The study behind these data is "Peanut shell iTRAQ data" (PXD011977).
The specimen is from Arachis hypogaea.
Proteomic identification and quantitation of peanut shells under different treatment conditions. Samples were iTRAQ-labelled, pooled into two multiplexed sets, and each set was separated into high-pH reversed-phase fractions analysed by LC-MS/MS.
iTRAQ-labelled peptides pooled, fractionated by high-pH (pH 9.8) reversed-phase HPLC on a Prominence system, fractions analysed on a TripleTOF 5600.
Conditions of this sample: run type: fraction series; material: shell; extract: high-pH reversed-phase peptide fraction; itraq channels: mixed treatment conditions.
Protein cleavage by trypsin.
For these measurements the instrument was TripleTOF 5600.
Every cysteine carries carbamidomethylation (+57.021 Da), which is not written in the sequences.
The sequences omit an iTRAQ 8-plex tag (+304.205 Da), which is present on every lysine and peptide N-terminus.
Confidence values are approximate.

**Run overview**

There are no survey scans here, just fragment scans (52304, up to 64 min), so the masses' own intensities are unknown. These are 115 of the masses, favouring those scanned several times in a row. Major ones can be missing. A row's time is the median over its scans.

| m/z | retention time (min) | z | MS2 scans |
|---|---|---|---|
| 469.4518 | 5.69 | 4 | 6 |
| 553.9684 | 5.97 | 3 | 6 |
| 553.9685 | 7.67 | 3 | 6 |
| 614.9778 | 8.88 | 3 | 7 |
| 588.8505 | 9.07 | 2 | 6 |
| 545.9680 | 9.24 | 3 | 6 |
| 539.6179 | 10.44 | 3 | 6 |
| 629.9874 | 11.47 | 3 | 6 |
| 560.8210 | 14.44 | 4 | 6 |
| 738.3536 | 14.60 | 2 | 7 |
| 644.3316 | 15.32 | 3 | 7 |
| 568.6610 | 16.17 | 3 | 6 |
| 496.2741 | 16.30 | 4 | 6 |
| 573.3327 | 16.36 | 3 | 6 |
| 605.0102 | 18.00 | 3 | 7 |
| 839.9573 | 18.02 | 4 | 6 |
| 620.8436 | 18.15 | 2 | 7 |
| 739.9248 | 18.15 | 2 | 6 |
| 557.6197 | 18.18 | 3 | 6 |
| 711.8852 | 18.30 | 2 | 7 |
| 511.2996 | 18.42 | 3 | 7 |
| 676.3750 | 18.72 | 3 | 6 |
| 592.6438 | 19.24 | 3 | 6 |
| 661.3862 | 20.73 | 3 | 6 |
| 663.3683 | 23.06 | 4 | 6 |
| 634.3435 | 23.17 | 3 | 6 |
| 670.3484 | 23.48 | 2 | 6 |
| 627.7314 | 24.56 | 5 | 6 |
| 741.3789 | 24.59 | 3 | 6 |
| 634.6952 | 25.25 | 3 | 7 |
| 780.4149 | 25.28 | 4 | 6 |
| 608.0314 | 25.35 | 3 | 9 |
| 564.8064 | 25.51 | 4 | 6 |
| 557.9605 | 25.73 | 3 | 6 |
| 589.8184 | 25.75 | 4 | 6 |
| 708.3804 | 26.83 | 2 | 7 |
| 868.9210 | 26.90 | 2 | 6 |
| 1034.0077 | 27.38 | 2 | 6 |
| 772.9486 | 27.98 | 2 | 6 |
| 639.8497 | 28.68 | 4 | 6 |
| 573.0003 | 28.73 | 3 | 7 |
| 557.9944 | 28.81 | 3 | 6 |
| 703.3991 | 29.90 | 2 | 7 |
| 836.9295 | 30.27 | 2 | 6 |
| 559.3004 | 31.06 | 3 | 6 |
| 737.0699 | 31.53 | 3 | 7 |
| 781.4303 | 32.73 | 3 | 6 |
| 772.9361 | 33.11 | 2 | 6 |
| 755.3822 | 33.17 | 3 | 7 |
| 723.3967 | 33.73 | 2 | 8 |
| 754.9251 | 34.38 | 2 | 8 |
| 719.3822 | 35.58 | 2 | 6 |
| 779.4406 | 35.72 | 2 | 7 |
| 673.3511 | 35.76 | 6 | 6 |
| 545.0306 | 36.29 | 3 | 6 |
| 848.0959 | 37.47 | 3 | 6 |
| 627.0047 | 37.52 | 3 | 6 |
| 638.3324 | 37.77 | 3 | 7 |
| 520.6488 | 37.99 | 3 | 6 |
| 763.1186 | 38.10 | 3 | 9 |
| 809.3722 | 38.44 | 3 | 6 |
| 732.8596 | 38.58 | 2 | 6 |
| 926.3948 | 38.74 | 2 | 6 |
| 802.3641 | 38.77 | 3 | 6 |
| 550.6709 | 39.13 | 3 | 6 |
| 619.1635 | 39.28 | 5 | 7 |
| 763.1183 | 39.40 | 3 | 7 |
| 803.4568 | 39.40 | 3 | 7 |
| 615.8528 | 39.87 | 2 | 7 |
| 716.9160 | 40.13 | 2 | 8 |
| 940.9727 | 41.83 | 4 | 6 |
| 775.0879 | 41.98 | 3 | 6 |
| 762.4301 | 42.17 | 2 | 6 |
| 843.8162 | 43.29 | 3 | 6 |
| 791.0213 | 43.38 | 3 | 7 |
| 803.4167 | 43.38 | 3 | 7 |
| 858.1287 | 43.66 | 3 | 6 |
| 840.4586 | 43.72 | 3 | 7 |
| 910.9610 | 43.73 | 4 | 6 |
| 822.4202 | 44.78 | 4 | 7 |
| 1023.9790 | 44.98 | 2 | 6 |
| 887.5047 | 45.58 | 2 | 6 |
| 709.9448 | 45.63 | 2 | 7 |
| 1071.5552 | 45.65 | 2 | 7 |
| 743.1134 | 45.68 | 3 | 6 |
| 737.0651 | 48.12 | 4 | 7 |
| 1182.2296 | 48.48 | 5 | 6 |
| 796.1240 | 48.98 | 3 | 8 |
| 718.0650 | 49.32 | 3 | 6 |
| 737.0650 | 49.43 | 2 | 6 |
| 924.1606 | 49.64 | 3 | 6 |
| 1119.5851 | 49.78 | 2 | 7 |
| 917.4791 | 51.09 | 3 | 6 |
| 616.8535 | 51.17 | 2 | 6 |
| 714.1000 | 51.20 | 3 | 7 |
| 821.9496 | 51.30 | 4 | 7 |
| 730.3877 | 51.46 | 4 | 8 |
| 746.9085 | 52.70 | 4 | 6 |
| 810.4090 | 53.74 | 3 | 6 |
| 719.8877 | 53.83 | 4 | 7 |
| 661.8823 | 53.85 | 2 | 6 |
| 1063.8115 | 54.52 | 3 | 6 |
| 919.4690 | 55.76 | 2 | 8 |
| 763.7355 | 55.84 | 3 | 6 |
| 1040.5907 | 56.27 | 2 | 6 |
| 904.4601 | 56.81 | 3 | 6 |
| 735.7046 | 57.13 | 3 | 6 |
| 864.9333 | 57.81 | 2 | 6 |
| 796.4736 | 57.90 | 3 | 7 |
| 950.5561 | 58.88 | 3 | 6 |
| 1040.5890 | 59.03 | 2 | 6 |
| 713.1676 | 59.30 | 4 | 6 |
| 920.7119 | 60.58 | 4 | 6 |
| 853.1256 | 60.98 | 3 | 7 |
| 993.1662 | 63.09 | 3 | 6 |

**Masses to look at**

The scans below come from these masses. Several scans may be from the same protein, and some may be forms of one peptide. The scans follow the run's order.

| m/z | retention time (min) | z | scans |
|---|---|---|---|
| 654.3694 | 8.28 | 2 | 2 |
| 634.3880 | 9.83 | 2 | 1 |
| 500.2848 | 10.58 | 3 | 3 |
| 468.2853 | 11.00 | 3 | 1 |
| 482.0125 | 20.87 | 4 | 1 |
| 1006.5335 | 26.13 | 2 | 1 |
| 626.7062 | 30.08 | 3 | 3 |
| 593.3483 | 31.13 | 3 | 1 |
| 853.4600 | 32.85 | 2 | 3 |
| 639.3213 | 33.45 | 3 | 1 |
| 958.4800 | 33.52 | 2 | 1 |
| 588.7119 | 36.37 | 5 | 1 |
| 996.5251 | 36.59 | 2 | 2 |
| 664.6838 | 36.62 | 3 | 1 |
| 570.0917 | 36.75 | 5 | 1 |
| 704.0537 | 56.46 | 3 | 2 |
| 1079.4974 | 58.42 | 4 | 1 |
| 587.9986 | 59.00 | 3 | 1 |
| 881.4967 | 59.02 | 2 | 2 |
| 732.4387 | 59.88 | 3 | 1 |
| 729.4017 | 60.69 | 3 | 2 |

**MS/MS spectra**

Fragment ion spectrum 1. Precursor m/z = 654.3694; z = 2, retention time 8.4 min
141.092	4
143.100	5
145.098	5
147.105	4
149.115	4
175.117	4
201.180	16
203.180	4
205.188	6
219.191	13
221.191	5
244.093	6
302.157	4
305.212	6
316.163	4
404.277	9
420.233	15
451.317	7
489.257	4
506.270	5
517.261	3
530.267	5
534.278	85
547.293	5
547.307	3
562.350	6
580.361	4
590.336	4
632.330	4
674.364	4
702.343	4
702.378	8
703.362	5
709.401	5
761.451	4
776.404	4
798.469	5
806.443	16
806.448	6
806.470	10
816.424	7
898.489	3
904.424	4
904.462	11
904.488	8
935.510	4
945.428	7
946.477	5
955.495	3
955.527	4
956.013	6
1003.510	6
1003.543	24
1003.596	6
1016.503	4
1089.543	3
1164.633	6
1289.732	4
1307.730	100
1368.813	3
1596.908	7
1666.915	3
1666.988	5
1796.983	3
Labelled peaks: y1 (175.117), whole tag (305.212), b1 (404.277), y5-NH3 (530.267), y5 (547.293), b4 (761.451), y7 (776.404), b6-NH3 (898.489), y8 (904.462), precursor (1307.730)
Shortlist:
1. VQTQPGFAR	0.90

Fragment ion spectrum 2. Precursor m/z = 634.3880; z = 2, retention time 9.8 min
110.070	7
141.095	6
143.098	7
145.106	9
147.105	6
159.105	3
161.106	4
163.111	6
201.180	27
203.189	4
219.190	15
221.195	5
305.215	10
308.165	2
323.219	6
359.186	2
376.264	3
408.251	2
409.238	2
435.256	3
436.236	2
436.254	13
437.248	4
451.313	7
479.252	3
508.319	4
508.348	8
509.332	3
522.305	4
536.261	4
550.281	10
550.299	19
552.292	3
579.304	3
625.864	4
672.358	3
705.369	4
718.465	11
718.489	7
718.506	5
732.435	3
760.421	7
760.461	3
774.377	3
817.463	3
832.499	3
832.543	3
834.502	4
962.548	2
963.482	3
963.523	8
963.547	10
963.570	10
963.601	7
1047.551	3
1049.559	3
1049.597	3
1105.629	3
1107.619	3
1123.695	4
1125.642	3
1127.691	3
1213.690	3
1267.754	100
Labelled peaks: no assignments
Shortlist: no confident match

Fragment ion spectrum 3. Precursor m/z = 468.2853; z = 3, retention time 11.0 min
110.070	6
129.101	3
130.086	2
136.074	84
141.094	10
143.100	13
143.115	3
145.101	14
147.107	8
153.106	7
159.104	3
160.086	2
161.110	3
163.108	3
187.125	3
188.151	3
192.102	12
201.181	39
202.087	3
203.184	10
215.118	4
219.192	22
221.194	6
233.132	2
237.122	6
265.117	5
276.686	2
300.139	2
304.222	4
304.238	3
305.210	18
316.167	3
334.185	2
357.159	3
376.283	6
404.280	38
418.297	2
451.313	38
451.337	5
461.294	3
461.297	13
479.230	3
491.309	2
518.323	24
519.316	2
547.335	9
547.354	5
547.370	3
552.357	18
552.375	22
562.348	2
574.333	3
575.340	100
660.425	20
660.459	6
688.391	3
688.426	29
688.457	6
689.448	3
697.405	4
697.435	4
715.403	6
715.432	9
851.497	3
Labelled peaks: Y immonium (136.074), int YT-CO (237.122), int YT (265.117), y2++ (276.686), whole tag (305.210), a1 (376.283), b1 (404.280), y1 (451.313), b2 (461.297), b3 (518.323), y2 (552.357), b4 (575.340), b5 (688.426), y3-H2O (697.405), y3 (715.432), b6 (851.497)
Shortlist:
1. VGGGIYTK	0.99

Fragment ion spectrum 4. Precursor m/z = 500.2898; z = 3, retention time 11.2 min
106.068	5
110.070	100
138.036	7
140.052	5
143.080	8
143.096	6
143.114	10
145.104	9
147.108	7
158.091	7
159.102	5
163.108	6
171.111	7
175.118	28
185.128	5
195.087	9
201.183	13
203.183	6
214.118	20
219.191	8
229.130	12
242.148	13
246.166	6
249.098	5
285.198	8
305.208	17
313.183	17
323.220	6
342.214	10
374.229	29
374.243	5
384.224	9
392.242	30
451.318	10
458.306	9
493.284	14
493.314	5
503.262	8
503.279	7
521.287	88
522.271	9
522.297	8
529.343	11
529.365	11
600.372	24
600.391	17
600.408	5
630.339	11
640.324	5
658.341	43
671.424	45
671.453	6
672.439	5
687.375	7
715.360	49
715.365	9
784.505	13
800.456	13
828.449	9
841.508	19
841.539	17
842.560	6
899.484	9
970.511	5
Labelled peaks: H immonium (110.070), int AA (143.080), y1-NH3 (158.091), int GI (171.111), y1 (175.118), int IA (185.128), int HG (195.087), int AAA (214.118), y2-NH3 (229.130), int GIA (242.148), int GIAA (313.183), y3-NH3 (342.214), b1 (392.242), y4 (458.306), a2 (493.284), b2-H2O (503.279), b2 (521.287), y5 (529.343), y6 (600.391), a3 (630.339), b3-H2O (640.324), b3 (658.341), y7 (671.424), b4 (715.365), y8 (784.505), a5 (800.456), b5 (828.449), y9 (841.539), b6 (899.484), b7 (970.511)
Shortlist:
1. SEHGIAAAVIAR	0.99

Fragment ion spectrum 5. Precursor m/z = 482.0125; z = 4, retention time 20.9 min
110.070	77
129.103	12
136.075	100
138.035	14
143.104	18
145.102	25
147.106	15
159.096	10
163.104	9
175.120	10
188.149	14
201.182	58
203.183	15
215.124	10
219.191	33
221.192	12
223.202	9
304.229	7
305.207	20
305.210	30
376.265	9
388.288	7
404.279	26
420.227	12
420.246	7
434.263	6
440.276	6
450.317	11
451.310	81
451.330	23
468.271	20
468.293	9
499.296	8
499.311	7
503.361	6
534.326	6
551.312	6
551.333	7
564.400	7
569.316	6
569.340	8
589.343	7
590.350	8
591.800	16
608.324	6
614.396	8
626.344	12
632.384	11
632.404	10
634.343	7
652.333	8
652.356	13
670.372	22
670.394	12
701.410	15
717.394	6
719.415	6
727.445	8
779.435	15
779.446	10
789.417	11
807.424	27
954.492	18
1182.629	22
Labelled peaks: H immonium (110.070), Y immonium (136.075), whole tag (305.210), a1 (440.276), y1 (451.310), b1 (468.271), b2-H2O (551.312), b2 (569.316), b7++ (591.800), b3-H2O (652.356), b3 (670.372), b4-H2O (789.417), b4 (807.424), b5 (954.492), b7 (1182.629)
Shortlist:
1. YTTHFLDEYK	0.99

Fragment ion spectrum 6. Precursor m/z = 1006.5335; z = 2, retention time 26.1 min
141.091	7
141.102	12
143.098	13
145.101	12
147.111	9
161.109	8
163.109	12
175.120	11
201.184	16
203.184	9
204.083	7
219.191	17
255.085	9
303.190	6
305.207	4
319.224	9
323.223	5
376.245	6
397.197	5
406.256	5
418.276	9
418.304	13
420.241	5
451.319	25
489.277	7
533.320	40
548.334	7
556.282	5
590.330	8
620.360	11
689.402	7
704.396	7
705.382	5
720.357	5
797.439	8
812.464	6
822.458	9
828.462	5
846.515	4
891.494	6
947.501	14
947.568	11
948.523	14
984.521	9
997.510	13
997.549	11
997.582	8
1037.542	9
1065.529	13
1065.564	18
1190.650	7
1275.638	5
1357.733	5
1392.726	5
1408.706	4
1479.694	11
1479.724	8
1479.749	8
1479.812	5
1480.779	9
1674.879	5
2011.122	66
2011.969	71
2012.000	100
Labelled peaks: y1 (175.120), b1 (418.304), y4 (489.277), b2 (533.320), y5 (590.330), b3 (620.360), y6-NH3 (720.357), b5 (822.458), precursor-H2O++ (997.549), a7 (1037.542), b7 (1065.529), y12 (1392.726), y13 (1479.749)
Shortlist:
1. LDSTTNEPLFTNVTR	0.90

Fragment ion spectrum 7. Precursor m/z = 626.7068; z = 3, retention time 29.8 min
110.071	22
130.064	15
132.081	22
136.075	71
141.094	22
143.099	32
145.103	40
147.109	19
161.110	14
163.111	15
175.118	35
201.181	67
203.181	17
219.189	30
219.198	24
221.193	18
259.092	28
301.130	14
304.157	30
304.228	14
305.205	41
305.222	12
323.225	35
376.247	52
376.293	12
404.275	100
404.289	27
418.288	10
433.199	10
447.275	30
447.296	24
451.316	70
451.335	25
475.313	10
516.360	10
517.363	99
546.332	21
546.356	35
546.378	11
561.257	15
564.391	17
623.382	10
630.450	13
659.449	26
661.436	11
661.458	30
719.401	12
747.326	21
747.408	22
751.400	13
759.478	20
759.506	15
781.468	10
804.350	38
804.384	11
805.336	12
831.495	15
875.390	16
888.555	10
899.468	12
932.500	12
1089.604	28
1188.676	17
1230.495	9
Labelled peaks: b1 (376.247), y1 (451.316), b3 (546.356), y2 (564.391), b4 (659.449), y3 (661.458), b6 (831.495)
Shortlist:
1. AAVIGDTIGDPLK	0.99

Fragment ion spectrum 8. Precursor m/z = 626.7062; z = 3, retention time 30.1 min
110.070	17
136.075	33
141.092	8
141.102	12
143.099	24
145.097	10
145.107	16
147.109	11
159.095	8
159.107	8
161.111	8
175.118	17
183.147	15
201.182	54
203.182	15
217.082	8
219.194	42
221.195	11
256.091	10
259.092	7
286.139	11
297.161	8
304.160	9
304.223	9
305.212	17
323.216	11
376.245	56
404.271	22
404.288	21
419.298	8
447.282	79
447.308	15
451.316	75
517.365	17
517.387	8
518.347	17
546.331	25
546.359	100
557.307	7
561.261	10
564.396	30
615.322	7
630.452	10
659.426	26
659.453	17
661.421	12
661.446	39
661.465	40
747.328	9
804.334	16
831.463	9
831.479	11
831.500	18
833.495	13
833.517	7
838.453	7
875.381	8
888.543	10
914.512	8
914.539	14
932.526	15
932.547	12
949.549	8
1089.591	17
Same precursor as scan 7 and at about the same time. The peaks in common include scan 7's b1, b6, y1, y2 and y3.
Labelled peaks: int IGD (286.139), whole tag (305.212), b1 (376.245), b2 (447.282), y1 (451.316), y2 (564.396), b4 (659.426), y3 (661.446), b6 (831.479), y5 (833.495), b7-H2O (914.512), b7 (932.526)
Shortlist:
1. AAVIGDTIGDPLK	0.99

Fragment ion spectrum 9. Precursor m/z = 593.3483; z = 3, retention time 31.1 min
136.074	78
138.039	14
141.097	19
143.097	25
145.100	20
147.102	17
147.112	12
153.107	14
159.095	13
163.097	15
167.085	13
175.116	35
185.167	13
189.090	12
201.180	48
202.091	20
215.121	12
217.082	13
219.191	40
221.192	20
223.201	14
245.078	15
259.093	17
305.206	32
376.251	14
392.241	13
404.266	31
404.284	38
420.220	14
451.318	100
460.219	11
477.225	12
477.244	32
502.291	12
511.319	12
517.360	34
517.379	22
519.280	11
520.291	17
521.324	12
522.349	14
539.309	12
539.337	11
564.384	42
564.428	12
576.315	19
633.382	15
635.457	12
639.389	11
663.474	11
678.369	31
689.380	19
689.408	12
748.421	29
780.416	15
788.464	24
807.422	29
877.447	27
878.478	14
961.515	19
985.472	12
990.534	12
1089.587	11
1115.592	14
Labelled peaks: no assignments
Shortlist: unidentified

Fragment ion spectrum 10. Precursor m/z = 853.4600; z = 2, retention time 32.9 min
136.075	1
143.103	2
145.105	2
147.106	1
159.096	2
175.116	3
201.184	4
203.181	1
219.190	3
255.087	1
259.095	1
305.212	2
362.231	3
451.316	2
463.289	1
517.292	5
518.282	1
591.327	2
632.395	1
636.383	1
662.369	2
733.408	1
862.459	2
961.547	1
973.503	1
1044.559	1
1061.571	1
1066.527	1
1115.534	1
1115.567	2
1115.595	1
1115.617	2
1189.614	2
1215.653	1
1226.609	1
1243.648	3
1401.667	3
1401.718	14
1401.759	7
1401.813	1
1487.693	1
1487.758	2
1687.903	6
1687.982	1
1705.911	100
Labelled peaks: y1 (175.116), whole tag (305.212), b1 (362.231), b2 (463.289), y4 (517.292), b4 (662.369), b5 (733.408), b6 (862.459), y8 (973.503), y9 (1044.559), y10 (1115.595), b9 (1189.614), y11-NH3 (1226.609), y11 (1243.648), precursor (1705.911)
Shortlist:
1. GTQAAEVVEGWVR	0.90

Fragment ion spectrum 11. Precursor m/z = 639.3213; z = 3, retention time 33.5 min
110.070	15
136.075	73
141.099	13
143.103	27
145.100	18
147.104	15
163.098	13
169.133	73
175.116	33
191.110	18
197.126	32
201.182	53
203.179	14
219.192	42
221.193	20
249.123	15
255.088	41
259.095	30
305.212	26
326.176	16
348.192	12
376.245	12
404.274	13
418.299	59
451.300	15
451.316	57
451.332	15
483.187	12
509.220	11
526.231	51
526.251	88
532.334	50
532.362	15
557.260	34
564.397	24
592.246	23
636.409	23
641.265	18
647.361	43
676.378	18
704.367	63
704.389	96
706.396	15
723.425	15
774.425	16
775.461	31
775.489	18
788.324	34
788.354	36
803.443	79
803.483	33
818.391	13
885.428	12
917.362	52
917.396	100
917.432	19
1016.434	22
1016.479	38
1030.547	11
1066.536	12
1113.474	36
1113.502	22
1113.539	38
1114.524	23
Labelled peaks: Y immonium (136.075), y1 (175.116), whole tag (305.212), b1 (418.299), int FDGY (483.187), y4-NH3 (509.220), y4 (526.251), b2 (532.334), y9++ (557.260), y5 (641.265), b3 (647.361), b4 (704.389), a5 (775.461), y6 (788.354), b5 (803.443), y7 (917.396), y8 (1016.434), y9 (1113.502)
Shortlist:
1. LNN(deam)GVPVEFDGYMR	0.98

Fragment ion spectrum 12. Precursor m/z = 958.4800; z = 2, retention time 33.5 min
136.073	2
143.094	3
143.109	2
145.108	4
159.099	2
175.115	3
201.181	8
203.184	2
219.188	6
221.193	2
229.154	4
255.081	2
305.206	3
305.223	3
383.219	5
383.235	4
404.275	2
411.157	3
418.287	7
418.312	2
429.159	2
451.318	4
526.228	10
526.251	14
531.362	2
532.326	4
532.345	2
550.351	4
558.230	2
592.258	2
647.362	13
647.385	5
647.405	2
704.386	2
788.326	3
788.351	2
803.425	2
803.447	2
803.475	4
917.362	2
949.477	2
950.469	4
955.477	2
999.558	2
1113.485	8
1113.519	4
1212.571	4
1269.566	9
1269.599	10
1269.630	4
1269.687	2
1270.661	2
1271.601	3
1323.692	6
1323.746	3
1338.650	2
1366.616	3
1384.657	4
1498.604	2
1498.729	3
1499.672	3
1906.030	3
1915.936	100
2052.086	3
The same neutral mass as scan 11, in a different charge state and at about the same time. The peaks in common include scan 11's b2, b3, b4, b5, y4, y6 and y9.
Labelled peaks: y4 (526.251), b2 (532.345), b3 (647.362), b4 (704.386), y6 (788.351), b5 (803.447), precursor-H2O++ (949.477), b7 (999.558), y9 (1113.519), y10 (1212.571), y11 (1269.599), y12-H2O (1366.616)
Shortlist:
1. LNN(deam)GVPVEFDGYMR	0.70

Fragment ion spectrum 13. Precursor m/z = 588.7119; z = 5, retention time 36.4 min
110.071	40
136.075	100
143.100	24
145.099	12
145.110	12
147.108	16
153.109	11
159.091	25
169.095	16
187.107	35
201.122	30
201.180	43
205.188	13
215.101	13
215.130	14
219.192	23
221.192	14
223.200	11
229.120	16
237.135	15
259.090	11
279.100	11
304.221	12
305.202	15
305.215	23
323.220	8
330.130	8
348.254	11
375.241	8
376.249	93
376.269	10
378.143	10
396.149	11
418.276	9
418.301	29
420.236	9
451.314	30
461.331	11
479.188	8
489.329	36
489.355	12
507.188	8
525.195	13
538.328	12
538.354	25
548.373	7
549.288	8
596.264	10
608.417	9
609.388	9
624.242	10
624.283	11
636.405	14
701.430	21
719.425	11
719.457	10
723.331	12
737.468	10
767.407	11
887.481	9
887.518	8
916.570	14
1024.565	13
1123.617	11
Labelled peaks: H immonium (110.071), Y immonium (136.075), W immonium (159.091), int DVD (330.130), a1 (348.254), b1 (376.249), int EEH-H2O (378.143), int EEH (396.149), y1 (451.314), a2 (461.331), b2 (489.329), int EEEH (525.195), y2 (538.354), y4 (887.481), y5 (1024.565), y6 (1123.617)
Shortlist:
1. ALYDVDLVEEEHVVHWYSK	0.90

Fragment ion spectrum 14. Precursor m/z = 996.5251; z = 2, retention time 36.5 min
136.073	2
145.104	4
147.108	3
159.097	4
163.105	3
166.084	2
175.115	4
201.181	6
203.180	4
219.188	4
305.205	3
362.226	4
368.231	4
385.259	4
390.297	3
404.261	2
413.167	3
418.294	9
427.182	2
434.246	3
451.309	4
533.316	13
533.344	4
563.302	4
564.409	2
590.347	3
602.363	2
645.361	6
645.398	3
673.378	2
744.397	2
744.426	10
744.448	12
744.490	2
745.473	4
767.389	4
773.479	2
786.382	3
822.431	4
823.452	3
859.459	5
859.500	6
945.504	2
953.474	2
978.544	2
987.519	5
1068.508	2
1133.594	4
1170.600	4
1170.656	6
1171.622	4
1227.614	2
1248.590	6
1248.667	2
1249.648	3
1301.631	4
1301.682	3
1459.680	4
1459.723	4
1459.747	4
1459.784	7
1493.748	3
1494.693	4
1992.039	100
Labelled peaks: Y immonium (136.073), y1 (175.115), y3-NH3 (368.231), y3 (385.259), a1 (390.297), b1 (418.294), int PVDD (427.182), b2 (533.316), b3 (590.347), y5 (645.361), b4-H2O (673.378), y6 (744.448), b5 (822.431), y7 (859.459), precursor-H2O++ (987.519), b8 (1133.594), y10 (1170.600), b9 (1248.590), y11 (1301.631), y13 (1459.723), precursor (1992.039)
Shortlist:
1. LDGTMPVDDVPYPLR	0.99

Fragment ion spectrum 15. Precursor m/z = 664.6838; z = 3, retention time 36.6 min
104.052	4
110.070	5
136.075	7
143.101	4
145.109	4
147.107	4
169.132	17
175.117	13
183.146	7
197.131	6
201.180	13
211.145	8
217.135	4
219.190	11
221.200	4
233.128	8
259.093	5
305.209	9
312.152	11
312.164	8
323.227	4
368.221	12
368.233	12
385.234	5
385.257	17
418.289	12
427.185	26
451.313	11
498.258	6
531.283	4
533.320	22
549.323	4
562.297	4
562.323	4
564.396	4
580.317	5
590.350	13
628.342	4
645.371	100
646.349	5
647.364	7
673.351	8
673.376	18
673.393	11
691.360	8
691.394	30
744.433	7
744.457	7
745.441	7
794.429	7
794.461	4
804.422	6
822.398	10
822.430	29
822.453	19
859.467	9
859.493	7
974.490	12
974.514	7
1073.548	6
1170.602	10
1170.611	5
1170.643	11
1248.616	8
The same neutral mass as scan 14, in a different charge state and at about the same time. Shared peaks include that scan's b5, b9, y1, y3, y5, y6, y7 and y10.
Labelled peaks: M immonium (104.052), Y immonium (136.075), y1 (175.117), int PL (211.145), whole tag (305.209), int PVD (312.152), y3-NH3 (368.233), y3 (385.257), b1 (418.289), y4-NH3 (531.283), b2 (533.320), b3 (590.350), y5-NH3 (628.342), y5 (645.371), b4-H2O (673.376), b4 (691.394), y6 (744.433), b5-H2O (804.422), b5 (822.430), y7 (859.467), y8 (974.490), y9 (1073.548), y10 (1170.611), b9 (1248.616)
Shortlist:
1. LDGTMPVDDVPYPLR	0.99

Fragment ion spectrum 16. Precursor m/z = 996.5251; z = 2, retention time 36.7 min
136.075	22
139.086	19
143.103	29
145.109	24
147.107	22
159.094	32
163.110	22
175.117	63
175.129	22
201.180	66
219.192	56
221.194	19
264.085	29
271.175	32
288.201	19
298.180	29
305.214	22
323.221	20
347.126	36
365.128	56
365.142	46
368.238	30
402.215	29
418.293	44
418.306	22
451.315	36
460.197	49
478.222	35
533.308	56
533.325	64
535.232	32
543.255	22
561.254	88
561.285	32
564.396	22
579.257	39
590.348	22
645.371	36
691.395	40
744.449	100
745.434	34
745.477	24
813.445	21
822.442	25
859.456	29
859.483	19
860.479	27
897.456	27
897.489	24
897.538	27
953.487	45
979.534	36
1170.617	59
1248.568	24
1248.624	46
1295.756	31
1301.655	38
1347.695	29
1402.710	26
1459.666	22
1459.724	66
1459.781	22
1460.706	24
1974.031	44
The same precursor as scan 14 and at about the same time. Recurring here: that scan's b5, y1, y5, y6, y7, y10, y11 and y13.
Labelled peaks: Y immonium (136.075), y1 (175.117), y2-NH3 (271.175), y2 (288.201), whole tag (305.214), b1 (418.293), b2 (533.325), b3 (590.348), y5 (645.371), b4 (691.395), y6 (744.449), b5 (822.442), y7 (859.456), y10 (1170.617), b9 (1248.624), y11 (1301.655), b10 (1347.695), y12 (1402.710), y13 (1459.724)
Shortlist:
1. LDGTMPVDDVPYPLR	0.99

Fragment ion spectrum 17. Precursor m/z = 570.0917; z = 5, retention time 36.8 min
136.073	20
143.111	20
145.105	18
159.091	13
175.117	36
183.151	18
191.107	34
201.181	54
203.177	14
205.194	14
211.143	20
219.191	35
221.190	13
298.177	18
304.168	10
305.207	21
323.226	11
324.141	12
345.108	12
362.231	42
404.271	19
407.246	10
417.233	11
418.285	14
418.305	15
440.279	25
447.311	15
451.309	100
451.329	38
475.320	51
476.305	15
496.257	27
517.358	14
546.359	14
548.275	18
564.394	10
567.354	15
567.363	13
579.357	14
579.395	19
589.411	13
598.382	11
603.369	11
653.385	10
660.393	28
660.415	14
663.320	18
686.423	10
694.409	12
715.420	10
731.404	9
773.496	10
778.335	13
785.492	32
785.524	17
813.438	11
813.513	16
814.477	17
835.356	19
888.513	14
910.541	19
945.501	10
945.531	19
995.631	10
Labelled peaks: b1 (362.231), b2 (475.320), b3 (546.359), b4 (603.369), b5 (660.393), y4 (694.409), b6 (773.496), b7 (888.513), b8 (945.531)
Shortlist:
1. GLAGGLN(deam)GLNSSAMIDGGDFDGAK	0.90

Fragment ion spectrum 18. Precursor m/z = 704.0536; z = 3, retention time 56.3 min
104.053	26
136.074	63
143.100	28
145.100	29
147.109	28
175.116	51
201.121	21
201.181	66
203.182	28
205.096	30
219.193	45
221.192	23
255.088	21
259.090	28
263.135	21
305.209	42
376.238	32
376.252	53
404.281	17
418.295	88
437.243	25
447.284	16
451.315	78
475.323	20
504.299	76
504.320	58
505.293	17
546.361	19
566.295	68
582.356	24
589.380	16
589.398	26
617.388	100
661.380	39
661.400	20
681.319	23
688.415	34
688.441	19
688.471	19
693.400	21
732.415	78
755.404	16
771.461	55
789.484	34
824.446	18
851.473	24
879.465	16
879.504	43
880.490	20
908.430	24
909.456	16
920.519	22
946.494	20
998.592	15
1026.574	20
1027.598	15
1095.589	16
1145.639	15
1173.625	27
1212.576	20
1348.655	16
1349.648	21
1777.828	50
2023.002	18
Labelled peaks: M immonium (104.053), whole tag (305.209), b1 (418.295), y1 (451.315), b2 (546.361), y2 (582.356), b3 (661.380), y3-NH3 (693.400), b4 (732.415), y4 (824.446), b5 (879.504), y5-NH3 (920.519), b6 (1026.574), b7 (1173.625)
Shortlist:
1. LQDAFFFINQMK	0.99

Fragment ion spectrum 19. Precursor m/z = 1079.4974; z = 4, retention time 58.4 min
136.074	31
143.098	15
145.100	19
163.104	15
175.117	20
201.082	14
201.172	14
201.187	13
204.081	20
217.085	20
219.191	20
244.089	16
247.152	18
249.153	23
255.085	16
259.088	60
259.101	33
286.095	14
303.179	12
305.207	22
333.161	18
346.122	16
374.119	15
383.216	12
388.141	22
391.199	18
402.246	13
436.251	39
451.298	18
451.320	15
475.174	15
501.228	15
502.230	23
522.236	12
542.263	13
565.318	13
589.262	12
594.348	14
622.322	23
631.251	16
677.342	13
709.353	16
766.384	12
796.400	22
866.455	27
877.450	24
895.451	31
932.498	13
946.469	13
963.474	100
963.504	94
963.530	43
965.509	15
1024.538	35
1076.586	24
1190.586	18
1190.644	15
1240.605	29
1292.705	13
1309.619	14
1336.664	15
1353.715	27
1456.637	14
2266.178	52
Labelled peaks: Y immonium (136.074), y1 (175.117), y2 (303.179), int ETD (346.122), int DEE (374.119), int LYN (391.199), y3 (402.246), b1 (436.251), y4 (565.318), a2 (594.348), b2 (622.322), y11++ (677.342), b3 (709.353), b4 (796.400), b5-H2O (877.450), b5 (895.451), y8-NH3 (946.469), y8 (963.504), y9 (1076.586), b8 (1240.605), b9-H2O (1309.619), y11-NH3 (1336.664), b10 (1456.637)
Shortlist:
1. MWSSVETDSESAENVMMGVTDEELYNLPTAEYVQR	0.90

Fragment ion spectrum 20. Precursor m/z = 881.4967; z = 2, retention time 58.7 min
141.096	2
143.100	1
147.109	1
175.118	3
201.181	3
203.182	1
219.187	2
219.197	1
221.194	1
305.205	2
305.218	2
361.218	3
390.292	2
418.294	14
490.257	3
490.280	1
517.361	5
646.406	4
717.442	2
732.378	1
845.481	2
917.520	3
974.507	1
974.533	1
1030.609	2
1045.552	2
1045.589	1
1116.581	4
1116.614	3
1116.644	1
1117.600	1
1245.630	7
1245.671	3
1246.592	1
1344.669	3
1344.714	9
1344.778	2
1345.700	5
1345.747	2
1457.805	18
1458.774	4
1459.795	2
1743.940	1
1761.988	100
Labelled peaks: y1 (175.118), y3 (361.218), b1 (418.294), y4 (490.257), b2 (517.361), b3 (646.406), b4 (717.442), y6 (732.378), y7 (845.481), b6 (917.520), y8 (974.507), b7 (1030.609), y9 (1045.552), y10 (1116.581), y11 (1245.630), y12 (1344.714), precursor (1761.988)
Shortlist:
1. LVEAAELLEESVR	0.99

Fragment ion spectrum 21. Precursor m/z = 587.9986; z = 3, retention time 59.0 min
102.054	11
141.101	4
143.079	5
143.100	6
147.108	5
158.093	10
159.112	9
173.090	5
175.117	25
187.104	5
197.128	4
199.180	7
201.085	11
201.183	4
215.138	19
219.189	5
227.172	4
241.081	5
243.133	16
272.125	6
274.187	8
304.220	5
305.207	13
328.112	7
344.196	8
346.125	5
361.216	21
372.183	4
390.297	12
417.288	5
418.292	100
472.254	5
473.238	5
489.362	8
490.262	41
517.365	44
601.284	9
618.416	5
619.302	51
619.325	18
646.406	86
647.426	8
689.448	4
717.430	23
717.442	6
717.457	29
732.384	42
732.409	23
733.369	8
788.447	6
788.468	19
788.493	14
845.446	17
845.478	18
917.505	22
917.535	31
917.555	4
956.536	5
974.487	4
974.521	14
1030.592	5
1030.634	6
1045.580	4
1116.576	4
The same neutral mass as scan 20, at another charge and at about the same time. Shared peaks include scan 20's b7, y1, y3, y4, y6, y7, y8 and y10.
Labelled peaks: E immonium (102.054), int AA (143.079), y1-NH3 (158.093), int EA-CO (173.090), y1 (175.117), int EA (201.085), int EL-CO (215.138), int EL (243.133), int EAA (272.125), y2 (274.187), int EES-H2O (328.112), y3-NH3 (344.196), int EES (346.125), y3 (361.216), a1 (390.297), b1 (418.292), y4-H2O (472.254), y4-NH3 (473.238), a2 (489.362), y4 (490.262), b2 (517.365), y5-H2O (601.284), a3 (618.416), y5 (619.302), b3 (646.406), a4 (689.448), b4 (717.442), y6 (732.384), b5 (788.493), y7 (845.478), b6 (917.535), y8 (974.521), b7 (1030.592), y10 (1116.576)
Shortlist:
1. LVEAAELLEESVR	0.99

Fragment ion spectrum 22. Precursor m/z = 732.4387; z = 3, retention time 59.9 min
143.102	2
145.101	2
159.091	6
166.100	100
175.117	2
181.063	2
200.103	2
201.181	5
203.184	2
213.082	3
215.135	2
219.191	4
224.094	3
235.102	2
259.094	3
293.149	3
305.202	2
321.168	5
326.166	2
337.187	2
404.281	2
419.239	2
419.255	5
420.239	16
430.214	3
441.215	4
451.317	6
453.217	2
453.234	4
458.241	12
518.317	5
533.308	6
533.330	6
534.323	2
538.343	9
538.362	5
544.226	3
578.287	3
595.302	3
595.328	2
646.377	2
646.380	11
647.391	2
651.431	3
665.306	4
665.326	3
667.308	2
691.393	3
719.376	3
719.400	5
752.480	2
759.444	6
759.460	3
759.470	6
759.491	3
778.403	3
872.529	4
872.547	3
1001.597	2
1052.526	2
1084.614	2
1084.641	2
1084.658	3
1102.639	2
Labelled peaks: b1 (419.255), y1 (451.317), b2 (518.317), y2 (538.343), b3 (646.380), y3 (651.431), y4 (752.480), b4 (759.470), b5 (872.547), b6 (1001.597), b7 (1102.639)
Shortlist:
1. NVQLLETLLDTLSK	0.99

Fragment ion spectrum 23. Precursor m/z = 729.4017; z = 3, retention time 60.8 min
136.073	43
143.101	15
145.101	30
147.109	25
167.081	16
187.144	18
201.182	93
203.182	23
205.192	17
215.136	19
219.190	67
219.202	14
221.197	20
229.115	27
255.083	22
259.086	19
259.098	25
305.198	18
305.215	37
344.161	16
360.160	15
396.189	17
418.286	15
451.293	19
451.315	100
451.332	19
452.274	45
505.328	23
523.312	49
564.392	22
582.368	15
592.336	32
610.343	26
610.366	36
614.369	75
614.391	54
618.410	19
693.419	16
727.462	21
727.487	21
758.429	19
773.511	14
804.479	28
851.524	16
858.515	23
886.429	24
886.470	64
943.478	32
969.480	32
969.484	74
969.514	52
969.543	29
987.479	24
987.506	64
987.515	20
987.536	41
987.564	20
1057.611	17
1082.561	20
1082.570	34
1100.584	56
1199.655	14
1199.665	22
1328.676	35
Labelled peaks: Y immonium (136.073), y1 (451.315), b1 (452.274), b2 (523.312), b3-H2O (592.336), b3 (610.343), y2 (614.391), y3 (727.462), y4 (858.515), b5 (886.470), b6-H2O (969.484), y5-H2O (969.543), b6 (987.506), y5 (987.536), b7-H2O (1082.570), b7 (1100.584), b8 (1199.665), b9 (1328.676)
Shortlist:
1. FASFETIVEMIYK	0.99

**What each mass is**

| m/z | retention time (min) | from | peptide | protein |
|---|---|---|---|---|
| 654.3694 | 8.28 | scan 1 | VQTQPGFAR | Mitochondrial phosphate carrier protein (A0A444YS77) |
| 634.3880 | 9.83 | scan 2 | unlabelled | - |
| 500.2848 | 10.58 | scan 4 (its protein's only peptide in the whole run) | SEHGIAAAVIAR | Superoxide dismutase copper chaperone (A0A445ER89) (rests on one peptide) |
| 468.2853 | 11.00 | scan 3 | VGGGIYTK | H(+)-exporting diphosphatase (A0A445BQJ6) |
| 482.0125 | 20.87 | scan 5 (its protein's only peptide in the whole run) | YTTHFLDEYK | O-fucosyltransferase family protein (A0A444YAL0) (rests on one peptide) |
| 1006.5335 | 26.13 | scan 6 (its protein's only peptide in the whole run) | LDSTTNEPLFTNVTR | poly(A)-specific ribonuclease (A0A445CX71) (rests on one peptide) |
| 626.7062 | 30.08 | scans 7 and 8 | AAVIGDTIGDPLK | H(+)-exporting diphosphatase (A0A445BQJ6) |
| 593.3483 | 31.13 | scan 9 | unlabelled | - |
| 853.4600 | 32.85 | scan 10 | GTQAAEVVEGWVR | MICOS complex subunit MIC60 (A0A445DS28) |
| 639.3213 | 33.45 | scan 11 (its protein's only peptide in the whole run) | LNN(deam)GVPVEFDGYMR | O-fucosyltransferase family protein (A0A444YAL0) (rests on one peptide) |
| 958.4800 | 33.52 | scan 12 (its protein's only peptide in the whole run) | LNN(deam)GVPVEFDGYMR (uncertain) | O-fucosyltransferase family protein (A0A444YAL0), if the peptide is right (rests on one peptide) |
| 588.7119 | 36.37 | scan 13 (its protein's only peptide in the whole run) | ALYDVDLVEEEHVVHWYSK | W2 domain-containing protein (A0A445CEP4) (rests on one peptide) |
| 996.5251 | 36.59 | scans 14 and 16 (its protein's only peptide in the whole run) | LDGTMPVDDVPYPLR | RRM domain-containing protein (A0A445A9D8) (rests on one peptide) |
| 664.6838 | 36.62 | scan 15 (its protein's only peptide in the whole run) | LDGTMPVDDVPYPLR | RRM domain-containing protein (A0A445A9D8) (rests on one peptide) |
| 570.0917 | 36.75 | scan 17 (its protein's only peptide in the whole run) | GLAGGLN(deam)GLNSSAMIDGGDFDGAK | NADPH-protochlorophyllide oxidoreductase (A0A445BZ81) (rests on one peptide) |
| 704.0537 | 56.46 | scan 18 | LQDAFFFINQMK | Uncharacterized protein (A0A444X9F8) |
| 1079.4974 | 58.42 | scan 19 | MWSSVETDSESAENVMMGVTDEELYNLPTAEYVQR | Uncharacterized protein (A0A444X9F8) |
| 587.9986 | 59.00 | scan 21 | LVEAAELLEESVR | MICOS complex subunit MIC60 (A0A445DS28) |
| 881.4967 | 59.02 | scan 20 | LVEAAELLEESVR | MICOS complex subunit MIC60 (A0A445DS28) |
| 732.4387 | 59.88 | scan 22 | NVQLLETLLDTLSK | Uncharacterized protein (A0A444X9F8) |
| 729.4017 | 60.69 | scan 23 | FASFETIVEMIYK | Mitochondrial phosphate carrier protein (A0A444YS77) |

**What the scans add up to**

- Scans 1 and 23: 2 peptides of Mitochondrial phosphate carrier protein (Ahy_B06g084556, A0A444YS77). These scans cover residues 197-205 and 266-278 of its 396 residues.
- Scans 3, 7 and 8: 2 peptides of H(+)-exporting diphosphatase (Ahy_A09g046664, A0A445BQJ6). These scans cover residues 249-256 and 724-736 of its 772 residues.
- Scans 5 and 11: 2 peptides of O-fucosyltransferase family protein (Ahy_B07g086834, A0A444YAL0). These scans cover residues 494-503 and 519-532 of its 569 residues. Scan 12 may belong here too.
- Scans 10, 20 and 21: 2 peptides of MICOS complex subunit MIC60 (Ahy_A03g011917, A0A445DS28). These scans cover residues 586-611 of its 636 residues.
- Scans 18, 19 and 22: 3 peptides of Uncharacterized protein (Ahy_B10g106007, A0A444X9F8). These scans cover residues 90-101, 212-246 and 269-282 of its 458 residues.